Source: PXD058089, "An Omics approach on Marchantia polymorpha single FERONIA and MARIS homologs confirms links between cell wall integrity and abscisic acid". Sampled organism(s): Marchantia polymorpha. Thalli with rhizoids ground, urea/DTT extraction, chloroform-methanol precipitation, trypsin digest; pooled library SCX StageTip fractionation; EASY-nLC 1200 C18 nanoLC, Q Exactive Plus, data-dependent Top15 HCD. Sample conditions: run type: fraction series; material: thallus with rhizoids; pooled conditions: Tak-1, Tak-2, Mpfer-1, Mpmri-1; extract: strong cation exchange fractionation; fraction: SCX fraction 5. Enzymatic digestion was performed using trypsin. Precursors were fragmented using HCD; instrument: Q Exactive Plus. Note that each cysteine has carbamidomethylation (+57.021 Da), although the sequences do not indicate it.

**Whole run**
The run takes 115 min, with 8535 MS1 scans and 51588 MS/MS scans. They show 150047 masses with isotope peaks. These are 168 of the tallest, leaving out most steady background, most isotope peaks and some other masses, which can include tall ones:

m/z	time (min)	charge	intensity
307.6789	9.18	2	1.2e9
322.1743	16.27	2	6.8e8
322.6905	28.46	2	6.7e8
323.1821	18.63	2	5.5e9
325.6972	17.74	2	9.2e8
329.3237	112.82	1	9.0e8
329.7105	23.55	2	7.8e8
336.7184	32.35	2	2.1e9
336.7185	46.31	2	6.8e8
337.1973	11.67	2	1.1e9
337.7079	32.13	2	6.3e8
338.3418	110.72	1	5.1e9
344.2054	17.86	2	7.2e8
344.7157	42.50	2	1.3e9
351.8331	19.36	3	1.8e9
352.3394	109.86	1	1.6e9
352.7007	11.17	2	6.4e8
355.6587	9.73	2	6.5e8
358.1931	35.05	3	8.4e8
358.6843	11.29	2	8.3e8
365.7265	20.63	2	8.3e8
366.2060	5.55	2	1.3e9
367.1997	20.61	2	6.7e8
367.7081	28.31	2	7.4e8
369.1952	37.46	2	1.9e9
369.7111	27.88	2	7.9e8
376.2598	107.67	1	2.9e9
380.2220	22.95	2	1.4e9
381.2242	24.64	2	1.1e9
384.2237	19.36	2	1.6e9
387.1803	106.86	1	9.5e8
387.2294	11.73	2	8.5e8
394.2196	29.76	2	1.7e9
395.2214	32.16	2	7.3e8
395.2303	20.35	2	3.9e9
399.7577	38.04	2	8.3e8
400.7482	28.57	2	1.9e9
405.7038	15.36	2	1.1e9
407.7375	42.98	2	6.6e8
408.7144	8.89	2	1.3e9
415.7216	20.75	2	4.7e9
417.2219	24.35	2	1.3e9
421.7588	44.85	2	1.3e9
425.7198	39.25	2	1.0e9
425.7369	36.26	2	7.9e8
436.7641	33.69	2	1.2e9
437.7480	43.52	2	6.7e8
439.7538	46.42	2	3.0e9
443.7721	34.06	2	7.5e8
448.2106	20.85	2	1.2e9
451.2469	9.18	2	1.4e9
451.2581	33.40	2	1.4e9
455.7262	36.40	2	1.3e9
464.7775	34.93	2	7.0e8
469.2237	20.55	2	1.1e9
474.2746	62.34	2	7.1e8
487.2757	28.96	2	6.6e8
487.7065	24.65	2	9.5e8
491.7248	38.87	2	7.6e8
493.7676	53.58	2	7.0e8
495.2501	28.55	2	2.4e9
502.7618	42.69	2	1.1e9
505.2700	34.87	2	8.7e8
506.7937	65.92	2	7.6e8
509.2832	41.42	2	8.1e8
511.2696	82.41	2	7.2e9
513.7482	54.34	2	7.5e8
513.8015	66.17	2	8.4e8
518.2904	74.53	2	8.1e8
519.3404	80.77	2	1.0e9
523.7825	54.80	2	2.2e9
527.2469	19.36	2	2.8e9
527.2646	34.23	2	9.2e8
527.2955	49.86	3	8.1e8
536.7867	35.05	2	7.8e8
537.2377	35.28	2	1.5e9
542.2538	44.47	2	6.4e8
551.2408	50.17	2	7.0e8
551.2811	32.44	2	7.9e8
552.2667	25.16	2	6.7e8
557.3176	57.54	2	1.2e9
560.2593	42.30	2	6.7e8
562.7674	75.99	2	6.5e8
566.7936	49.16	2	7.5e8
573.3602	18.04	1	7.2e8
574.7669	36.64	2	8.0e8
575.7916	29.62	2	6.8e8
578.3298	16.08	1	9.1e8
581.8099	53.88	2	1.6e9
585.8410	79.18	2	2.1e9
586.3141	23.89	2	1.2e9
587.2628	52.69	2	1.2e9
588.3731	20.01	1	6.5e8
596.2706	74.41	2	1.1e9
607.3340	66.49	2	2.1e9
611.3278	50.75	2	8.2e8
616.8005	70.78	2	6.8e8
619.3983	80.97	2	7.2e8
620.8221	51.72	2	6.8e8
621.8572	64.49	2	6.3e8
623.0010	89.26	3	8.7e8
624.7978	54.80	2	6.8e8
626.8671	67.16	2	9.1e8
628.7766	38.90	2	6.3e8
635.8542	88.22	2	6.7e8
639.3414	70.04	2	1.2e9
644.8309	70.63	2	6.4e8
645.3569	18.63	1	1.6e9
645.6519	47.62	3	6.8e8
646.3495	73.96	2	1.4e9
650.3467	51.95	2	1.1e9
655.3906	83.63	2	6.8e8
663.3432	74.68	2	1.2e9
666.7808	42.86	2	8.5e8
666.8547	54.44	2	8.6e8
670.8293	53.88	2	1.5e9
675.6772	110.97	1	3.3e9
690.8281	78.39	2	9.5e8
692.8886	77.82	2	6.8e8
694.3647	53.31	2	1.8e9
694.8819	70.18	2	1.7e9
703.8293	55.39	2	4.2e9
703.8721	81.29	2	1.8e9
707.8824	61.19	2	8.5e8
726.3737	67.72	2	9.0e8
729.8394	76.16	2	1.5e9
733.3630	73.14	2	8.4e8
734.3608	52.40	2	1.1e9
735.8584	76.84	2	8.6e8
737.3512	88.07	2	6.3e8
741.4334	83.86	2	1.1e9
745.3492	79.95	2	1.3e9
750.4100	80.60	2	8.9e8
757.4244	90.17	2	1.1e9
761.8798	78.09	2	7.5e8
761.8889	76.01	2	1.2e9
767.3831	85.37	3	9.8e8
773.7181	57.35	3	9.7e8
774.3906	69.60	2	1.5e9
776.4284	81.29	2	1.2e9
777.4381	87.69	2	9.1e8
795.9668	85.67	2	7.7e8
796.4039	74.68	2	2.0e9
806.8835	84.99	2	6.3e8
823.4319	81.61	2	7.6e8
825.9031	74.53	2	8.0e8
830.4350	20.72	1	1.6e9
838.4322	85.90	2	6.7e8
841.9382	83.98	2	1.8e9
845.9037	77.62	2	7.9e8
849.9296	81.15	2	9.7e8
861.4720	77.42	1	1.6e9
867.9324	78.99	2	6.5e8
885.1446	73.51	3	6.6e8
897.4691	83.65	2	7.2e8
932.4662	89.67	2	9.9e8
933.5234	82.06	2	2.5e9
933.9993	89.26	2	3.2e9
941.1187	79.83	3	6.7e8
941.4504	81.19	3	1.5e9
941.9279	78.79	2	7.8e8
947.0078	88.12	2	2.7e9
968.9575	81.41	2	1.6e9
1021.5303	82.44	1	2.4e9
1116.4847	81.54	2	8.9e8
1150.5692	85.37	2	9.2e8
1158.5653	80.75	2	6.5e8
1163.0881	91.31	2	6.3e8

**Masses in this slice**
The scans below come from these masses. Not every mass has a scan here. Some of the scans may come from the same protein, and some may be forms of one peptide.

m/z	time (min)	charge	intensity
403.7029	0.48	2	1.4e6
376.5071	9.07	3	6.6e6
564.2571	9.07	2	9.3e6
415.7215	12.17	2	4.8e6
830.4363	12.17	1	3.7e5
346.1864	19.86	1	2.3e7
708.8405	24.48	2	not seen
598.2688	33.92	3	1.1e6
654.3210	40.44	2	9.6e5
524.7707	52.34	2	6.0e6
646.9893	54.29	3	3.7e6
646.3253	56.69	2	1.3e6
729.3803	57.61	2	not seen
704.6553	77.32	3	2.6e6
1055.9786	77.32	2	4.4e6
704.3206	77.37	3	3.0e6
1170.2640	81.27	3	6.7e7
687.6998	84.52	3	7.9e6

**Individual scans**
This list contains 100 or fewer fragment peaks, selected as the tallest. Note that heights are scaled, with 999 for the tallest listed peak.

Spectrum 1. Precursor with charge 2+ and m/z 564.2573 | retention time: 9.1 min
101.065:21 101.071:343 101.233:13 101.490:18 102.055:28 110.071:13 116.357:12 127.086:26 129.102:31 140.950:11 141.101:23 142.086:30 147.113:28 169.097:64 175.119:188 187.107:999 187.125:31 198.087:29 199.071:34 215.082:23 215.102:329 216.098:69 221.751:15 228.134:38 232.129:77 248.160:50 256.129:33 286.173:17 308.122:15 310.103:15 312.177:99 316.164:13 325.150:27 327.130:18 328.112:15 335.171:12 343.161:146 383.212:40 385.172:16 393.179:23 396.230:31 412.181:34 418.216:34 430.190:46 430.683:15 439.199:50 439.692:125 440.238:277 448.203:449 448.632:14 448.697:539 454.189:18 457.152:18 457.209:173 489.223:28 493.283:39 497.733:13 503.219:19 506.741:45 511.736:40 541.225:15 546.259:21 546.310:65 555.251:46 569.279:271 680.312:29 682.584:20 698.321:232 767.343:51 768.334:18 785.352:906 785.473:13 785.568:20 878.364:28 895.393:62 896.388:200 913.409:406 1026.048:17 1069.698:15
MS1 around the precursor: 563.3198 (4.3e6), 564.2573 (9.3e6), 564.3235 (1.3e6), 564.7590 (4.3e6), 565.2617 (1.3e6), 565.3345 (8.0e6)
Best hit: DVQSEEGAHR
Assignment confidence: 99%
Other contenders: nothing close
Fragment annotation:
101.07  immonium Q
102.06  immonium E
110.07  immonium H
175.12  y1
187.11  a2
198.09  int. QS-H2O
215.10  b2
216.10  int. QS
228.13  int. VQ
312.18  y2
325.15  b3-H2O
343.16  b3
383.21  y3
393.18  y7^2
412.18  b4-H2O
430.19  b4
440.24  y4
448.20  y8-H2O^2
448.70  y8-NH3^2
457.21  y8^2
497.73  y9-H2O^2
506.74  y9^2
541.23  b5-H2O
555.25  precursor-H2O^2
569.28  y5
680.31  y6-H2O
698.32  y6
767.34  y7-H2O
785.35  y7
895.39  y8-H2O
896.39  y8-NH3
913.41  y8

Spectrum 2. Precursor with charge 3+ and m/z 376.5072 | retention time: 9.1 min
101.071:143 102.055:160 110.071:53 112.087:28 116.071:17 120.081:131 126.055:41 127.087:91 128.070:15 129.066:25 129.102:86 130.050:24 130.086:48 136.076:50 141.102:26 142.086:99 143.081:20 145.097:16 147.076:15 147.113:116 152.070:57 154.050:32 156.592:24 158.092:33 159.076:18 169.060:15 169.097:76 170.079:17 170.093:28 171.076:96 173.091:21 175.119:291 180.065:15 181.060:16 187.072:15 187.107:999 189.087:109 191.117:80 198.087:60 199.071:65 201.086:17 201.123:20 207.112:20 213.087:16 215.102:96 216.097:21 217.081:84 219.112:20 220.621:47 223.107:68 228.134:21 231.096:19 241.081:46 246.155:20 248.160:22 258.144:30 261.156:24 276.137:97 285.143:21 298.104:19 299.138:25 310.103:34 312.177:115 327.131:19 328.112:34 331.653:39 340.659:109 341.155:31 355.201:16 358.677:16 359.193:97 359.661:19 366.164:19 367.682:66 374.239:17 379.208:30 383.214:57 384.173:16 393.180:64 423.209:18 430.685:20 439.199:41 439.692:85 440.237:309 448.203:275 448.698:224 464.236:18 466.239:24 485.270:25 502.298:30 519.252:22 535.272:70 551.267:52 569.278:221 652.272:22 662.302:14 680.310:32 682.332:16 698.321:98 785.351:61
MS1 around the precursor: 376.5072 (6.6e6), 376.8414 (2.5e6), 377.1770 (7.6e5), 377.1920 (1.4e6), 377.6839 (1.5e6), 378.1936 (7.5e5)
The same neutral mass as scan 1, in a different charge state and at about the same time. Recurring here: scan 1's y1, y2, y3, y4, y5, y6, y7 and y7^2.
Best hit: DVQSEEGAHR
Assignment confidence: 99%
Other contenders: nothing close
Fragment annotation:
101.07  immonium Q
102.06  immonium E
110.07  immonium H
112.09  immonium R-NH3
129.07  int. GA
156.59  y2^2
158.09  y1-NH3
159.08  int. EG-CO
169.06  int. EG-H2O
175.12  y1
187.07  int. EG
187.11  a2
189.09  int. SE-CO
198.09  int. QS-H2O
199.07  int. SE-H2O
215.10  b2
216.10  int. QS
217.08  int. SE
220.62  y4^2
228.13  int. VQ
276.14  y5-H2O^2
285.14  y5^2
312.18  y2
340.66  y6-H2O^2
341.16  y6-NH3^2
383.21  y3
384.17  y7-H2O^2
393.18  y7^2
423.21  y4-NH3
440.24  y4
448.20  y8-H2O^2
448.70  y8-NH3^2
551.27  y5-H2O
569.28  y5
680.31  y6-H2O
698.32  y6
785.35  y7

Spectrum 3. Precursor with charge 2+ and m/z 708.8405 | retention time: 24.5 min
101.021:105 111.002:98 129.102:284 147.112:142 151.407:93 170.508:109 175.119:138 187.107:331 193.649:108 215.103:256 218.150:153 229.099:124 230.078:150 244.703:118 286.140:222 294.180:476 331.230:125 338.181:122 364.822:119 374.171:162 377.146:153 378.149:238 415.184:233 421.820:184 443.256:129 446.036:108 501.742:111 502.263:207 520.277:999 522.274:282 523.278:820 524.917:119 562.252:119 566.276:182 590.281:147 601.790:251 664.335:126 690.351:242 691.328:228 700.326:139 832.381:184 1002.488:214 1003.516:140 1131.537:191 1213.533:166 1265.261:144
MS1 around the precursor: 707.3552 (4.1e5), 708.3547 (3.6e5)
Best hit: DVAEAVNNREDGK
Assignment confidence: 80%
Other contenders: nothing close
Fragment annotation:
129.10  y1-H2O
147.11  y1
187.11  a2
215.10  b2
286.14  b3
415.18  b4
501.74  y9^2
566.28  y10^2
601.79  y11^2
700.33  precursor-NH3^2
832.38  y7
1002.49  y9
1131.54  y10
1213.53  b11

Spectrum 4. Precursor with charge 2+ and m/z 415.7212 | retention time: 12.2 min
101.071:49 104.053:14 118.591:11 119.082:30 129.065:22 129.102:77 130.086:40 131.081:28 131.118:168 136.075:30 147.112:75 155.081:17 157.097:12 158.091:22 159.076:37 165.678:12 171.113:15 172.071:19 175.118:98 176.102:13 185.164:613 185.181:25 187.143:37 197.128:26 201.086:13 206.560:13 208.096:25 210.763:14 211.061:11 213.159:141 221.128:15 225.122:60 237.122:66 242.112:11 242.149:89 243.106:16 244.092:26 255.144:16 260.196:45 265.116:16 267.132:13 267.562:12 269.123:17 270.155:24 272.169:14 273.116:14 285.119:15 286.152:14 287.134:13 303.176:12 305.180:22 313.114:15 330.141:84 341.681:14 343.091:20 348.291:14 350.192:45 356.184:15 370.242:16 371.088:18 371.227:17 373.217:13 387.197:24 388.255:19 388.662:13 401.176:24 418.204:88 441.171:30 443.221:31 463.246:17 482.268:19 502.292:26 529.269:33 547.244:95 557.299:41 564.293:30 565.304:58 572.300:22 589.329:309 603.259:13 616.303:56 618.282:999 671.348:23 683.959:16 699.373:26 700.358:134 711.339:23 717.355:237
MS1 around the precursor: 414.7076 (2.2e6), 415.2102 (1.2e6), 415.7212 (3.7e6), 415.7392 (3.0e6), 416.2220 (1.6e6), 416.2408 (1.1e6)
Best hit: LVAENER
Assignment confidence: 90%
Other contenders: nothing close
Fragment annotation:
158.09  y1-NH3
171.11  int. VA
175.12  y1
185.16  a2
201.09  int. AE
213.16  b2
244.09  int. EN
286.15  y2-H2O
287.13  y2-NH3
401.18  y3-NH3
418.20  y3
547.24  y4
618.28  y5
717.36  y6

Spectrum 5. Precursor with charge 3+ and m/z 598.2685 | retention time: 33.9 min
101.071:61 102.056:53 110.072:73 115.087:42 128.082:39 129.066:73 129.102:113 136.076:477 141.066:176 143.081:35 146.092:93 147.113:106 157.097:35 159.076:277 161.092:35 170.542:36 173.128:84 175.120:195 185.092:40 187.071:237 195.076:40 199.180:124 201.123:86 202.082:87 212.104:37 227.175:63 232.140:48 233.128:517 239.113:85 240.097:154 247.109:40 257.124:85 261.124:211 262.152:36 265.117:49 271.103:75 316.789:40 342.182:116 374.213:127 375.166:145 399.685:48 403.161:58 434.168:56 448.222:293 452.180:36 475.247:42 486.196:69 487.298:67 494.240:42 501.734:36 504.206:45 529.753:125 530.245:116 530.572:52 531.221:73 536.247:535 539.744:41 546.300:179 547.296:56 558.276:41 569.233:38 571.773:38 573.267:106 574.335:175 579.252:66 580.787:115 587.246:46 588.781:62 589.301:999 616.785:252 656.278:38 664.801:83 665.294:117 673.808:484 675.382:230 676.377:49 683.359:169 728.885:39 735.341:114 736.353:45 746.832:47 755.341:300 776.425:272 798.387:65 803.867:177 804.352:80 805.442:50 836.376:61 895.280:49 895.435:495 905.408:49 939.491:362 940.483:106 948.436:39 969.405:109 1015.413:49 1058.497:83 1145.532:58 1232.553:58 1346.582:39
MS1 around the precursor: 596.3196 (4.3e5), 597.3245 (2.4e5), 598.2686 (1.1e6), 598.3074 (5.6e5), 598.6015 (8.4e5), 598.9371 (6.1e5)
Best hit: GEPYNSSYPDHGQVSR
Assignment confidence: 99%
Other contenders: nothing close
Fragment annotation:
101.07  immonium Q
102.06  immonium E
110.07  immonium H
136.08  immonium Y
159.08  a2
175.12  y1
187.07  b2
262.15  y2
342.18  y6^2
375.17  int. PYN
448.22  y8^2
452.18  int. YNSS
504.21  int. EPYN
529.75  y9^2
536.25  y14^3
546.30  y5
573.27  y10^2
616.79  y11^2
664.80  y12-H2O^2
665.29  y12-NH3^2
673.81  y12^2
683.36  y6
746.83  y13-NH3^2
755.34  y13^2
798.39  y7
803.87  y14^2
895.44  y8
1058.50  y9
1145.53  y10
1232.55  y11
Further peaks fit a co-eluting peptide: QQYTTSLAQR, charge 2, m/z 598.31; its peaks: b2 257.12, y3 374.21, y4 487.30, y5 574.34, y6 675.38, y7 776.43, y8 939.49

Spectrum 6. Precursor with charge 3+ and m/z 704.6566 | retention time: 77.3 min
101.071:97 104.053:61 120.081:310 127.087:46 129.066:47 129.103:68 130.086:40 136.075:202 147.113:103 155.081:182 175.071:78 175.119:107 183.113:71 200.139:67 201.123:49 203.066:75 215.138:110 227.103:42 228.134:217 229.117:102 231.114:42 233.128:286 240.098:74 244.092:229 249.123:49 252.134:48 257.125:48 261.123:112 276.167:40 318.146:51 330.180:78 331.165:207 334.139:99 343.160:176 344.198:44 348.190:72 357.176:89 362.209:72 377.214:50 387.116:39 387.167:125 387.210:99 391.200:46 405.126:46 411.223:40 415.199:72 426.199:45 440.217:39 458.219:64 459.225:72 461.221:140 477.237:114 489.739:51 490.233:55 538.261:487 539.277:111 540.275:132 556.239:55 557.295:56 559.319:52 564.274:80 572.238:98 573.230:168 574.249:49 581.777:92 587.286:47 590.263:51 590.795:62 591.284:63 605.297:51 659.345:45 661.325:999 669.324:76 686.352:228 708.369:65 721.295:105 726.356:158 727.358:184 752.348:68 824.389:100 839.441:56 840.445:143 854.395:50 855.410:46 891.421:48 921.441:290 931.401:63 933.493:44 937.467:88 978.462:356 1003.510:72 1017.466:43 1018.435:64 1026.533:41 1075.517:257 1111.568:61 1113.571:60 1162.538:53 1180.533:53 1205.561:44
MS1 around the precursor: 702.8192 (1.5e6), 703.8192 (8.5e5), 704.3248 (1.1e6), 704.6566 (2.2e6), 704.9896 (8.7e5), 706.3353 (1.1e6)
Best hit: QQFADMLDSPGPYPSSSQR isolated at M+1
Assignment confidence: 99%
Other contenders: nothing close
Fragment annotation:
101.07  a1
104.05  immonium M
120.08  immonium F
127.09  int. PG-CO
136.08  immonium Y
155.08  int. PG
175.07  int. SS
175.12  y1
201.12  int. LD-CO
203.07  int. DS
229.12  int. LD
233.13  int. PY-CO
240.10  b2-NH3
252.13  int. PGP
257.13  b2
261.12  int. PY
318.15  int. GPY
331.17  y6^2
334.14  int. FAD
387.17  b3-NH3
415.20  int. PGPY
459.23  y4-H2O
461.22  y8^2
477.24  y4
489.74  y9^2
538.26  y10^2
564.27  y5
573.23  b5-NH3
581.78  y11^2
590.26  b5
661.33  y6
721.30  b6
752.35  y14-H2O^2
824.39  y7
854.40  y16^2
921.44  y8
931.40  b8-H2O
978.46  y9
1018.44  b9-H2O
1075.52  y10
1162.54  y11

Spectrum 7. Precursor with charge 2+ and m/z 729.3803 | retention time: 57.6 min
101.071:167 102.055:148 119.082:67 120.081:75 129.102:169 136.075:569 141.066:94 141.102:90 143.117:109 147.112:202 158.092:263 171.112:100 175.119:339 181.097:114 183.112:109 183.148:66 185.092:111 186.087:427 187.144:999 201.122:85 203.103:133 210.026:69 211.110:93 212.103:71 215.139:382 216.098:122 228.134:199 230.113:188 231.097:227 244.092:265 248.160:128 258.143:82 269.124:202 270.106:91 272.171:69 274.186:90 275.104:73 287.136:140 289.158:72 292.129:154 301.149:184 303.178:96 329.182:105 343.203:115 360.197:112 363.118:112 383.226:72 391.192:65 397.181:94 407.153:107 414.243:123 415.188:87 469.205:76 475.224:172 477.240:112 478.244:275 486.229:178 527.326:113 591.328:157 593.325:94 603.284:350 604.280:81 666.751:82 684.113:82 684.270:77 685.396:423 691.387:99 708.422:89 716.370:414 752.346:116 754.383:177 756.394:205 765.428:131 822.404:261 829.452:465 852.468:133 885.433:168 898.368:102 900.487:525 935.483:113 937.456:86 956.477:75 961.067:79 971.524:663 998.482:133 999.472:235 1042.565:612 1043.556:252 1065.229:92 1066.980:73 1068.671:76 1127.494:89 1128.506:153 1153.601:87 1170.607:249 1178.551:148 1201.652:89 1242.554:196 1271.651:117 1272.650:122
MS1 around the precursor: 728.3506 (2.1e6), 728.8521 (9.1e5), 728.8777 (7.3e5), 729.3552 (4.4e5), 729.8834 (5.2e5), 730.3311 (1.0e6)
Best hit: NATQAAALIQDANR isolated at M+1
Assignment confidence: 99%
Other contenders: nothing close
Fragment annotation:
101.07  immonium Q
158.09  a2
175.12  y1
186.09  b2
269.12  b3-H2O
270.11  b3-NH3
287.14  b3
289.16  y2
301.15  int. ATQ
360.20  y3
397.18  b4-H2O
415.19  b4
469.21  b5-NH3
475.22  y4
486.23  b5
603.28  y5
716.37  y6
829.45  y7
900.49  y8
971.52  y9
1042.57  y10
1153.60  y11-NH3
1170.61  y11
1271.65  y12
1272.65  y12+i

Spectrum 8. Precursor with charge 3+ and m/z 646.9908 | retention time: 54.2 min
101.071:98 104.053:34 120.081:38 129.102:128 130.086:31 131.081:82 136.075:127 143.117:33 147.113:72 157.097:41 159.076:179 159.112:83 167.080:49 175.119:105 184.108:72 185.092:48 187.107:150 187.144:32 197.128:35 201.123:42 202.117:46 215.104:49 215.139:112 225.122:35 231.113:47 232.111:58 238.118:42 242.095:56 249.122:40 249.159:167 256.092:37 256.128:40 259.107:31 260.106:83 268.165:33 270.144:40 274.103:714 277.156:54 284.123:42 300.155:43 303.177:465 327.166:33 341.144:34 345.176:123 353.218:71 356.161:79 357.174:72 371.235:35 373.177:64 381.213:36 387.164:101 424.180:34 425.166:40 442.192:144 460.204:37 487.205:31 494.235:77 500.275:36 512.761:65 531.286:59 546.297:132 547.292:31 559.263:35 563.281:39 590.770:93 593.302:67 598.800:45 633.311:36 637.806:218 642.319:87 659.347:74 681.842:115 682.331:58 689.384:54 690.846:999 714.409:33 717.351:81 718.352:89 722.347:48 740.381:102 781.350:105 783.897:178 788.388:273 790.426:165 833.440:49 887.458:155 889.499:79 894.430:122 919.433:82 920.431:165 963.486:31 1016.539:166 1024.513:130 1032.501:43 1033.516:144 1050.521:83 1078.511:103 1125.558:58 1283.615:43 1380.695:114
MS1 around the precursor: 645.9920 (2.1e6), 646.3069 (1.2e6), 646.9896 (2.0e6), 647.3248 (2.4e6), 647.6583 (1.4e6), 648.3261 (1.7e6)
Best hit: TGDVSVPSATHVELQDQR
Assignment confidence: 98%
Other contenders: nothing close
Fragment annotation:
101.07  immonium Q
131.08  a2
157.10  int. PS-CO
159.08  b2
159.11  int. VS-CO
167.08  int. PS-H2O
175.12  y1
185.09  int. PS
187.11  int. VS
197.13  int. VP
215.10  int. DV
238.12  int. PSA-H2O
256.09  b3-H2O
256.13  int. PSA
274.10  b3
303.18  y2
357.17  int. LQD
442.19  b5-H2O
460.20  b5
494.24  int. PSATH
512.76  y8^2
559.26  b6
563.28  y9^2
593.30  int. PSATHV
598.80  y10^2
633.31  y11-H2O^2
642.32  y11^2
659.35  y5
681.84  y12-H2O^2
682.33  y12-NH3^2
690.85  y12^2
740.38  y13^2
783.90  y14^2
788.39  y6
833.44  y15^2
887.46  y7
1024.51  y8
1125.56  y9
1283.62  y11
1380.70  y12

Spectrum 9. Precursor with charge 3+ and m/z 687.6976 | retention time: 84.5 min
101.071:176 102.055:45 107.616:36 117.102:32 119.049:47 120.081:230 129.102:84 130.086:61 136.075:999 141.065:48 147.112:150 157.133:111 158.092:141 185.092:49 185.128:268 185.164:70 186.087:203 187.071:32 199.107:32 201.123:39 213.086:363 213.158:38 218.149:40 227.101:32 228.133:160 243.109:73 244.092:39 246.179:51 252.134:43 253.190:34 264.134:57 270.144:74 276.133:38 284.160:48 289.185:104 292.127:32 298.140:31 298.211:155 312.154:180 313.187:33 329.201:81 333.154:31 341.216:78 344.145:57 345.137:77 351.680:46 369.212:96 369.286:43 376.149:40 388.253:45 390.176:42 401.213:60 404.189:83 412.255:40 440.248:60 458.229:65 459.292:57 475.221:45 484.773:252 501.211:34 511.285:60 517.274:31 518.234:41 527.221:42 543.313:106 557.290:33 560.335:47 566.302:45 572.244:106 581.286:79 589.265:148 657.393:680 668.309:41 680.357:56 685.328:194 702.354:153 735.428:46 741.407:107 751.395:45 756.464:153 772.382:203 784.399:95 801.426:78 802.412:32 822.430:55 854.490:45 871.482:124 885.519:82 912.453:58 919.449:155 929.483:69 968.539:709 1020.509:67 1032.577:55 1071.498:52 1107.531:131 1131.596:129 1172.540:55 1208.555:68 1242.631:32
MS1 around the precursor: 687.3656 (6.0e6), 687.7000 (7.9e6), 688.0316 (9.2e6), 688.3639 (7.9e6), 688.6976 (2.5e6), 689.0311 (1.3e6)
Best hit: NAGFQALVQYPDVPTAVAAK isolated at M+1
Assignment confidence: 99%
Other contenders: nothing close
Fragment annotation:
101.07  immonium Q
120.08  immonium F
129.10  y1-H2O
130.09  y1-NH3
136.08  immonium Y
147.11  y1
157.13  int. AL-CO
158.09  a2
185.09  int. PD-CO
185.13  int. AL
185.16  int. LV-CO
186.09  b2
199.11  int. PT
201.12  y2-NH3
213.09  int. PD
213.16  int. LV
218.15  y2
228.13  int. VQ
243.11  b3
252.13  int. PTA-H2O
264.13  int. QY-CO
270.14  int. PTA
276.13  int. FQ
289.19  y3
292.13  int. QY
312.15  int. PDV
313.19  int. QAL
329.20  y7^2
333.15  int. GFQ
341.22  int. LVQ
369.21  int. VPTA
376.15  int. YPD
388.25  y4
390.18  b4
404.19  int. AGFQ
412.26  int. QALV
440.25  int. PTAVA
459.29  y5
475.22  int. YPDV
484.77  y10^2
501.21  b5-NH3
511.29  int. PTAVAA
518.23  b5
543.31  y6-NH3
557.29  y11-H2O^2
560.34  y6
566.30  y11^2
572.24  b6-NH3
589.27  b6
657.39  y7
685.33  b7-NH3
702.35  b7
756.46  y8
784.40  b8-NH3
801.43  b8
871.48  y9
912.45  b9-NH3
929.48  b9
968.54  y10
1131.60  y11
1242.63  y12-NH3

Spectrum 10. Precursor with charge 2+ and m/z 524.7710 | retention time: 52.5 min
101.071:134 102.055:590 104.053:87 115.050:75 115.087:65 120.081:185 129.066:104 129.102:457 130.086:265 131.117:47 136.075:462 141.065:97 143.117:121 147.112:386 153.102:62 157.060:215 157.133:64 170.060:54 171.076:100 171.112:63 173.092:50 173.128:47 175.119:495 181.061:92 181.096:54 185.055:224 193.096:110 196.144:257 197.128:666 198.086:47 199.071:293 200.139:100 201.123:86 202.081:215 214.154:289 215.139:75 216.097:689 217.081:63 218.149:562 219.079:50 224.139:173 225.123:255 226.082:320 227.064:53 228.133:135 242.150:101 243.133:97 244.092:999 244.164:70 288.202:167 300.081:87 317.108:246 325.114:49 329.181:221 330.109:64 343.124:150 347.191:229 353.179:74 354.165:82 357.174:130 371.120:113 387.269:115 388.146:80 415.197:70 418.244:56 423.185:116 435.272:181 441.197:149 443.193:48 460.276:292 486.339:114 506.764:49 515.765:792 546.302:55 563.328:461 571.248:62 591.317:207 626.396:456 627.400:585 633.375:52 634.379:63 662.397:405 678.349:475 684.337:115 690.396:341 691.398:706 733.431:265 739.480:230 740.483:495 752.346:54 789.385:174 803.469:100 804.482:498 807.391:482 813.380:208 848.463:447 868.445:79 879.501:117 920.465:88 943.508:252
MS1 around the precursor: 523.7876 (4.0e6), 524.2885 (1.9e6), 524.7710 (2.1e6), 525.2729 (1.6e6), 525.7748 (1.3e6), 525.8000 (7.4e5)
Best hit: QLESMLEAK
Assignment confidence: 99%
Other contenders: nothing close
Fragment annotation:
101.07  a1
102.06  immonium E
104.05  immonium M
129.10  y1-H2O
130.09  y1-NH3
147.11  y1
200.14  y2-H2O
201.12  y2-NH3
214.15  a2
218.15  y2
224.14  b2-H2O
225.12  b2-NH3
242.15  b2
329.18  y3-H2O
347.19  y3
353.18  b3-H2O
354.17  b3-NH3
441.20  b4-NH3
460.28  y4
515.77  precursor-H2O^2
571.25  b5-H2O
591.32  y5
678.35  y6
684.34  b6-H2O
789.39  y7-H2O
807.39  y7
813.38  b7-H2O
920.47  y8
Further peaks fit a co-eluting peptide: NEIGM[+15.9949]VVIR, charge 2, m/z 523.79; its peaks: y1 175.12, b2 244.09, y2 288.20, b3 357.17, y3 387.27, y4 486.34, y5 633.38, y6 690.40

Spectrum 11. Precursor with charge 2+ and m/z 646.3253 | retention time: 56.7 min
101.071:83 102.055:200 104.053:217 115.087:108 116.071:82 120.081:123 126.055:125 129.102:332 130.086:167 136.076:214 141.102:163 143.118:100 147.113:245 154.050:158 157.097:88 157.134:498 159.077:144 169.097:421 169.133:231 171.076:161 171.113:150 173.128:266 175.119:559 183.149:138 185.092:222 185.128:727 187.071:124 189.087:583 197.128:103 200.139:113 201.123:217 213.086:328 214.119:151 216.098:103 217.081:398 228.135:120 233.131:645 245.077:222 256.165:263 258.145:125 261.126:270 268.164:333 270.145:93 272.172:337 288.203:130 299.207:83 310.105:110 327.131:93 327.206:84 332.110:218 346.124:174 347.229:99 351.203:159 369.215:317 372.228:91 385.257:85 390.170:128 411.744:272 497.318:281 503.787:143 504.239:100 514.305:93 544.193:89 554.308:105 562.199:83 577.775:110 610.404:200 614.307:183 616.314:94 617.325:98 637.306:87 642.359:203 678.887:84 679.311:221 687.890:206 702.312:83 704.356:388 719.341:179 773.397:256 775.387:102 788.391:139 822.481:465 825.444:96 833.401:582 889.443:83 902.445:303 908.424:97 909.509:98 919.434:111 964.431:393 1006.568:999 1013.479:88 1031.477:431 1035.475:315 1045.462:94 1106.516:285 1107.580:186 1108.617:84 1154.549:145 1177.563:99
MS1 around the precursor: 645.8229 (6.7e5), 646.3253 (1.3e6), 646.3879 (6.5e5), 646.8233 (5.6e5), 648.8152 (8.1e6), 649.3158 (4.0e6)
Best hit: LAAAMESIEAER isolated at M+1
Assignment confidence: 99%
Other contenders: nothing close
Fragment annotation:
102.06  immonium E
104.05  immonium M
157.13  a2
175.12  y1
185.13  b2
214.12  int. AAA
256.17  b3
299.21  a4
327.21  b4
504.24  y4
617.33  y5
637.31  precursor-NH3^2
704.36  y6
833.40  y7
964.43  y8
1035.48  y9
1106.52  y10
1177.56  y11

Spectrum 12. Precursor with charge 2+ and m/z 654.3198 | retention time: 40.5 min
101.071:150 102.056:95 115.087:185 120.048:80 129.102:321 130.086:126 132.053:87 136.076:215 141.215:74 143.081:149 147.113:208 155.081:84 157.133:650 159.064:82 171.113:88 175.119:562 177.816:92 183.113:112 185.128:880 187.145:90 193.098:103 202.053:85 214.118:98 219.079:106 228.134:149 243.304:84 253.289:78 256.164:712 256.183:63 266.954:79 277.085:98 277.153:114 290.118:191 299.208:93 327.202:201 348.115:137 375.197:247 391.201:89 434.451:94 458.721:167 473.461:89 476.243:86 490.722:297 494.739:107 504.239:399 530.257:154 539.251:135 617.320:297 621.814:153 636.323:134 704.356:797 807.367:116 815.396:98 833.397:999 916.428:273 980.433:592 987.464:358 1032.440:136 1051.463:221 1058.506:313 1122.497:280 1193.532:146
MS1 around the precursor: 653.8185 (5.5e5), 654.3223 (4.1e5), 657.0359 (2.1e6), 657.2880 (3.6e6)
Best hit: LAAAM[+15.9949]ESIEAER isolated at M+1
Assignment confidence: 99%
Other contenders: nothing close
Fragment annotation:
102.06  immonium E
115.09  int. AA-CO
143.08  int. AA
157.13  a2
175.12  y1
185.13  b2
214.12  int. AAA
219.08  int. AM[+15.9949]
256.16  b3
277.09  int. M[+15.9949]E
290.12  int. AAM[+15.9949]
299.21  a4
327.20  b4
375.20  y3
458.72  y8-CH4SO^2
490.72  y8^2
504.24  y4
617.32  y5
621.81  precursor-CH4SO^2
704.36  y6
815.40  y7-H2O
833.40  y7
916.43  y8-CH4SO
980.43  y8
987.46  y9-CH4SO
1051.46  y9
1058.51  y10-CH4SO
1122.50  y10
1193.53  y11

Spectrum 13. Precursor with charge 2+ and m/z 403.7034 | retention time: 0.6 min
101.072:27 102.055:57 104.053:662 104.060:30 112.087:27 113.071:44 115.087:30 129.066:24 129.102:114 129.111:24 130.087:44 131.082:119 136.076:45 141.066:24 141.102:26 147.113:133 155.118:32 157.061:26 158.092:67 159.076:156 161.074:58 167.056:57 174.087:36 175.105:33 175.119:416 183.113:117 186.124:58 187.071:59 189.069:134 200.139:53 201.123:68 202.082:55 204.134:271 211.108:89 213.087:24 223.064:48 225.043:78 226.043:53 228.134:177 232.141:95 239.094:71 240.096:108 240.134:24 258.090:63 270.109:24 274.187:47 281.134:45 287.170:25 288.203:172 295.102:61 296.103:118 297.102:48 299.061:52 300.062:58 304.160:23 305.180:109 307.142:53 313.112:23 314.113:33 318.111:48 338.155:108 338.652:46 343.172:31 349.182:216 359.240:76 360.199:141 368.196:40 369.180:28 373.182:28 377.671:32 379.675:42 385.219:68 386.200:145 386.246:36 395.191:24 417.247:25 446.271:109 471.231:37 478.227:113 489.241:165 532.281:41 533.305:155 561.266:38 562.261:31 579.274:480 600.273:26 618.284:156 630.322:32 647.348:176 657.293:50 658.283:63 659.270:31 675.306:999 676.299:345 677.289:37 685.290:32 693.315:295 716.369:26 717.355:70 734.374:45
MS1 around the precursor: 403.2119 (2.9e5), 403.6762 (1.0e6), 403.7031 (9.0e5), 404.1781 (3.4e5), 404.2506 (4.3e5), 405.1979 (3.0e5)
Best hit: LNTESSR
Assignment confidence: 85%
Other contenders: nothing close
Fragment annotation:
102.06  immonium E
112.09  immonium R-NH3
158.09  y1-NH3
175.12  y1
200.14  a2
211.11  b2-NH3
228.13  b2
281.13  y5-H2O^2
338.16  y6-H2O^2
338.65  y6-NH3^2
349.18  y3
395.19  precursor-NH3^2
478.23  y4
561.27  y5-H2O
579.27  y5
675.31  y6-H2O
693.32  y6
Further peaks fit a co-eluting peptide: MGEEQGR, charge 2, m/z 403.68; its peaks: b2 189.07, y2 232.14, b3 318.11, y3 360.20, y4 489.24, y5 618.28

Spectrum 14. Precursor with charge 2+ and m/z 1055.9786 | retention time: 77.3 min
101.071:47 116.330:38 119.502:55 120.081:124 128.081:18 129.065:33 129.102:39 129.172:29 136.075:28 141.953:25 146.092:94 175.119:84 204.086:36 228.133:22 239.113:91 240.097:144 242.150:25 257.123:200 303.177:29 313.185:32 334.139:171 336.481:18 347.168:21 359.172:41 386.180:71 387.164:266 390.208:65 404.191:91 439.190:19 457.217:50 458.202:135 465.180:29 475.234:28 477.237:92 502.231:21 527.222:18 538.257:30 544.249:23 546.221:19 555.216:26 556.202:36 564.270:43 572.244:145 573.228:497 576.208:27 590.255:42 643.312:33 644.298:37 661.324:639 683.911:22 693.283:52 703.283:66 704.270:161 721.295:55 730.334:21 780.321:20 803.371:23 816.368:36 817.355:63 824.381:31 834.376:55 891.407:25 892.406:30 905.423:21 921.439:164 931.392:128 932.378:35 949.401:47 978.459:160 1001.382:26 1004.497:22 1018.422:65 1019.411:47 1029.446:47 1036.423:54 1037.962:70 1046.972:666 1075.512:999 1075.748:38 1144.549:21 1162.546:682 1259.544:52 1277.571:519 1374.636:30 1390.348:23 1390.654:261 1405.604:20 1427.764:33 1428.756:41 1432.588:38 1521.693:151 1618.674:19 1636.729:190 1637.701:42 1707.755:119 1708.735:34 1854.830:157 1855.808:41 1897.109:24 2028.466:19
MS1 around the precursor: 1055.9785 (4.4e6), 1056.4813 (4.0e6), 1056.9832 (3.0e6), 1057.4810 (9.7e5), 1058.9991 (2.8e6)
Best hit: QQFADMLDSPGPYPSSSQR
Assignment confidence: 99%
Other contenders: nothing close
Fragment annotation:
101.07  a1
120.08  immonium F
136.08  immonium Y
175.12  y1
239.11  b2-H2O
240.10  b2-NH3
257.12  b2
303.18  y2
334.14  int. FAD
347.17  int. QFA
386.18  b3-H2O
387.16  b3-NH3
390.21  y3
404.19  b3
457.22  b4-H2O
458.20  b4-NH3
465.18  int. FADM
477.24  y4
538.26  y10^2
564.27  y5
572.24  b5-H2O
573.23  b5-NH3
590.26  b5
643.31  y6-H2O
644.30  y6-NH3
661.32  y6
703.28  b6-H2O
704.27  b6-NH3
721.30  b6
816.37  b7-H2O
817.36  b7-NH3
824.38  y7
834.38  b7
921.44  y8
931.39  b8-H2O
932.38  b8-NH3
949.40  b8
978.46  y9
1018.42  b9-H2O
1019.41  b9-NH3
1046.97  precursor-H2O^2
1075.51  y10
1162.55  y11
1277.57  y12
1390.65  y13
1521.69  y14
1636.73  y15
1707.76  y16
1854.83  y17

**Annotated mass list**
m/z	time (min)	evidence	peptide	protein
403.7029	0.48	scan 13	LNTESSR	Protein ARMADILLO REPEAT KINESIN1 (A0A176W2I2)
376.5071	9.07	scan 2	DVQSEEGAHR	CG-1 domain-containing protein (A0A176WCI9)
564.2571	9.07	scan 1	DVQSEEGAHR	CG-1 domain-containing protein (A0A176WCI9)
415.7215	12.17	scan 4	LVAENER	Protein ARMADILLO REPEAT KINESIN1 (A0A176W2I2)
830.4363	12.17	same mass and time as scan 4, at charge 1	LVAENER	Protein ARMADILLO REPEAT KINESIN1 (A0A176W2I2)
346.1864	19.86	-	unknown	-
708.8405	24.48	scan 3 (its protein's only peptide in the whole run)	DVAEAVNNREDGK (uncertain)	Myb/SANT-like DNA-binding domain-containing protein (A0A176WNH3), if the peptide is right (rests on one peptide)
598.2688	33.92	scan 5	GEPYNSSYPDHGQVSR	CG-1 domain-containing protein (A0A176WCI9)
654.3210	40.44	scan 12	LAAAM[+15.9949]ESIEAER isolated at M+1	Protein ARMADILLO REPEAT KINESIN1 (A0A176W2I2)
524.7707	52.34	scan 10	QLESMLEAK	CG-1 domain-containing protein (A0A176WCI9)
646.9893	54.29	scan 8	TGDVSVPSATHVELQDQR	Protein ARMADILLO REPEAT KINESIN1 (A0A176W2I2)
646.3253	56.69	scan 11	LAAAMESIEAER isolated at M+1	Protein ARMADILLO REPEAT KINESIN1 (A0A176W2I2)
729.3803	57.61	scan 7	NATQAAALIQDANR isolated at M+1	CG-1 domain-containing protein (A0A176WCI9)
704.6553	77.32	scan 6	QQFADMLDSPGPYPSSSQR isolated at M+1	CG-1 domain-containing protein (A0A176WCI9)
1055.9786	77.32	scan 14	QQFADMLDSPGPYPSSSQR	CG-1 domain-containing protein (A0A176WCI9)
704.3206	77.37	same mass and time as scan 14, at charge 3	QQFADMLDSPGPYPSSSQR	CG-1 domain-containing protein (A0A176WCI9)
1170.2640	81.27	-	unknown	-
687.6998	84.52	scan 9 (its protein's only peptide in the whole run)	NAGFQALVQYPDVPTAVAAK isolated at M+1	RRM domain-containing protein (A0AAF6BXY9) (rests on one peptide)

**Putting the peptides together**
- Scans 1, 2, 5, 6, 7, 10 and 14: 5 peptides of CG-1 domain-containing protein (AXG93_3016s1380, A0A176WCI9). These scans cover residues 323-341, 616-625, 833-841, 1038-1051 and 1228-1243 of its 1257 residues.
- Scans 4, 8, 11, 12 and 13: 4 peptides of Protein ARMADILLO REPEAT KINESIN1 (AXG93_641s1030, A0A176W2I2). These scans cover residues 238-255, 275-281, 453-459 and 489-500 of its 1040 residues.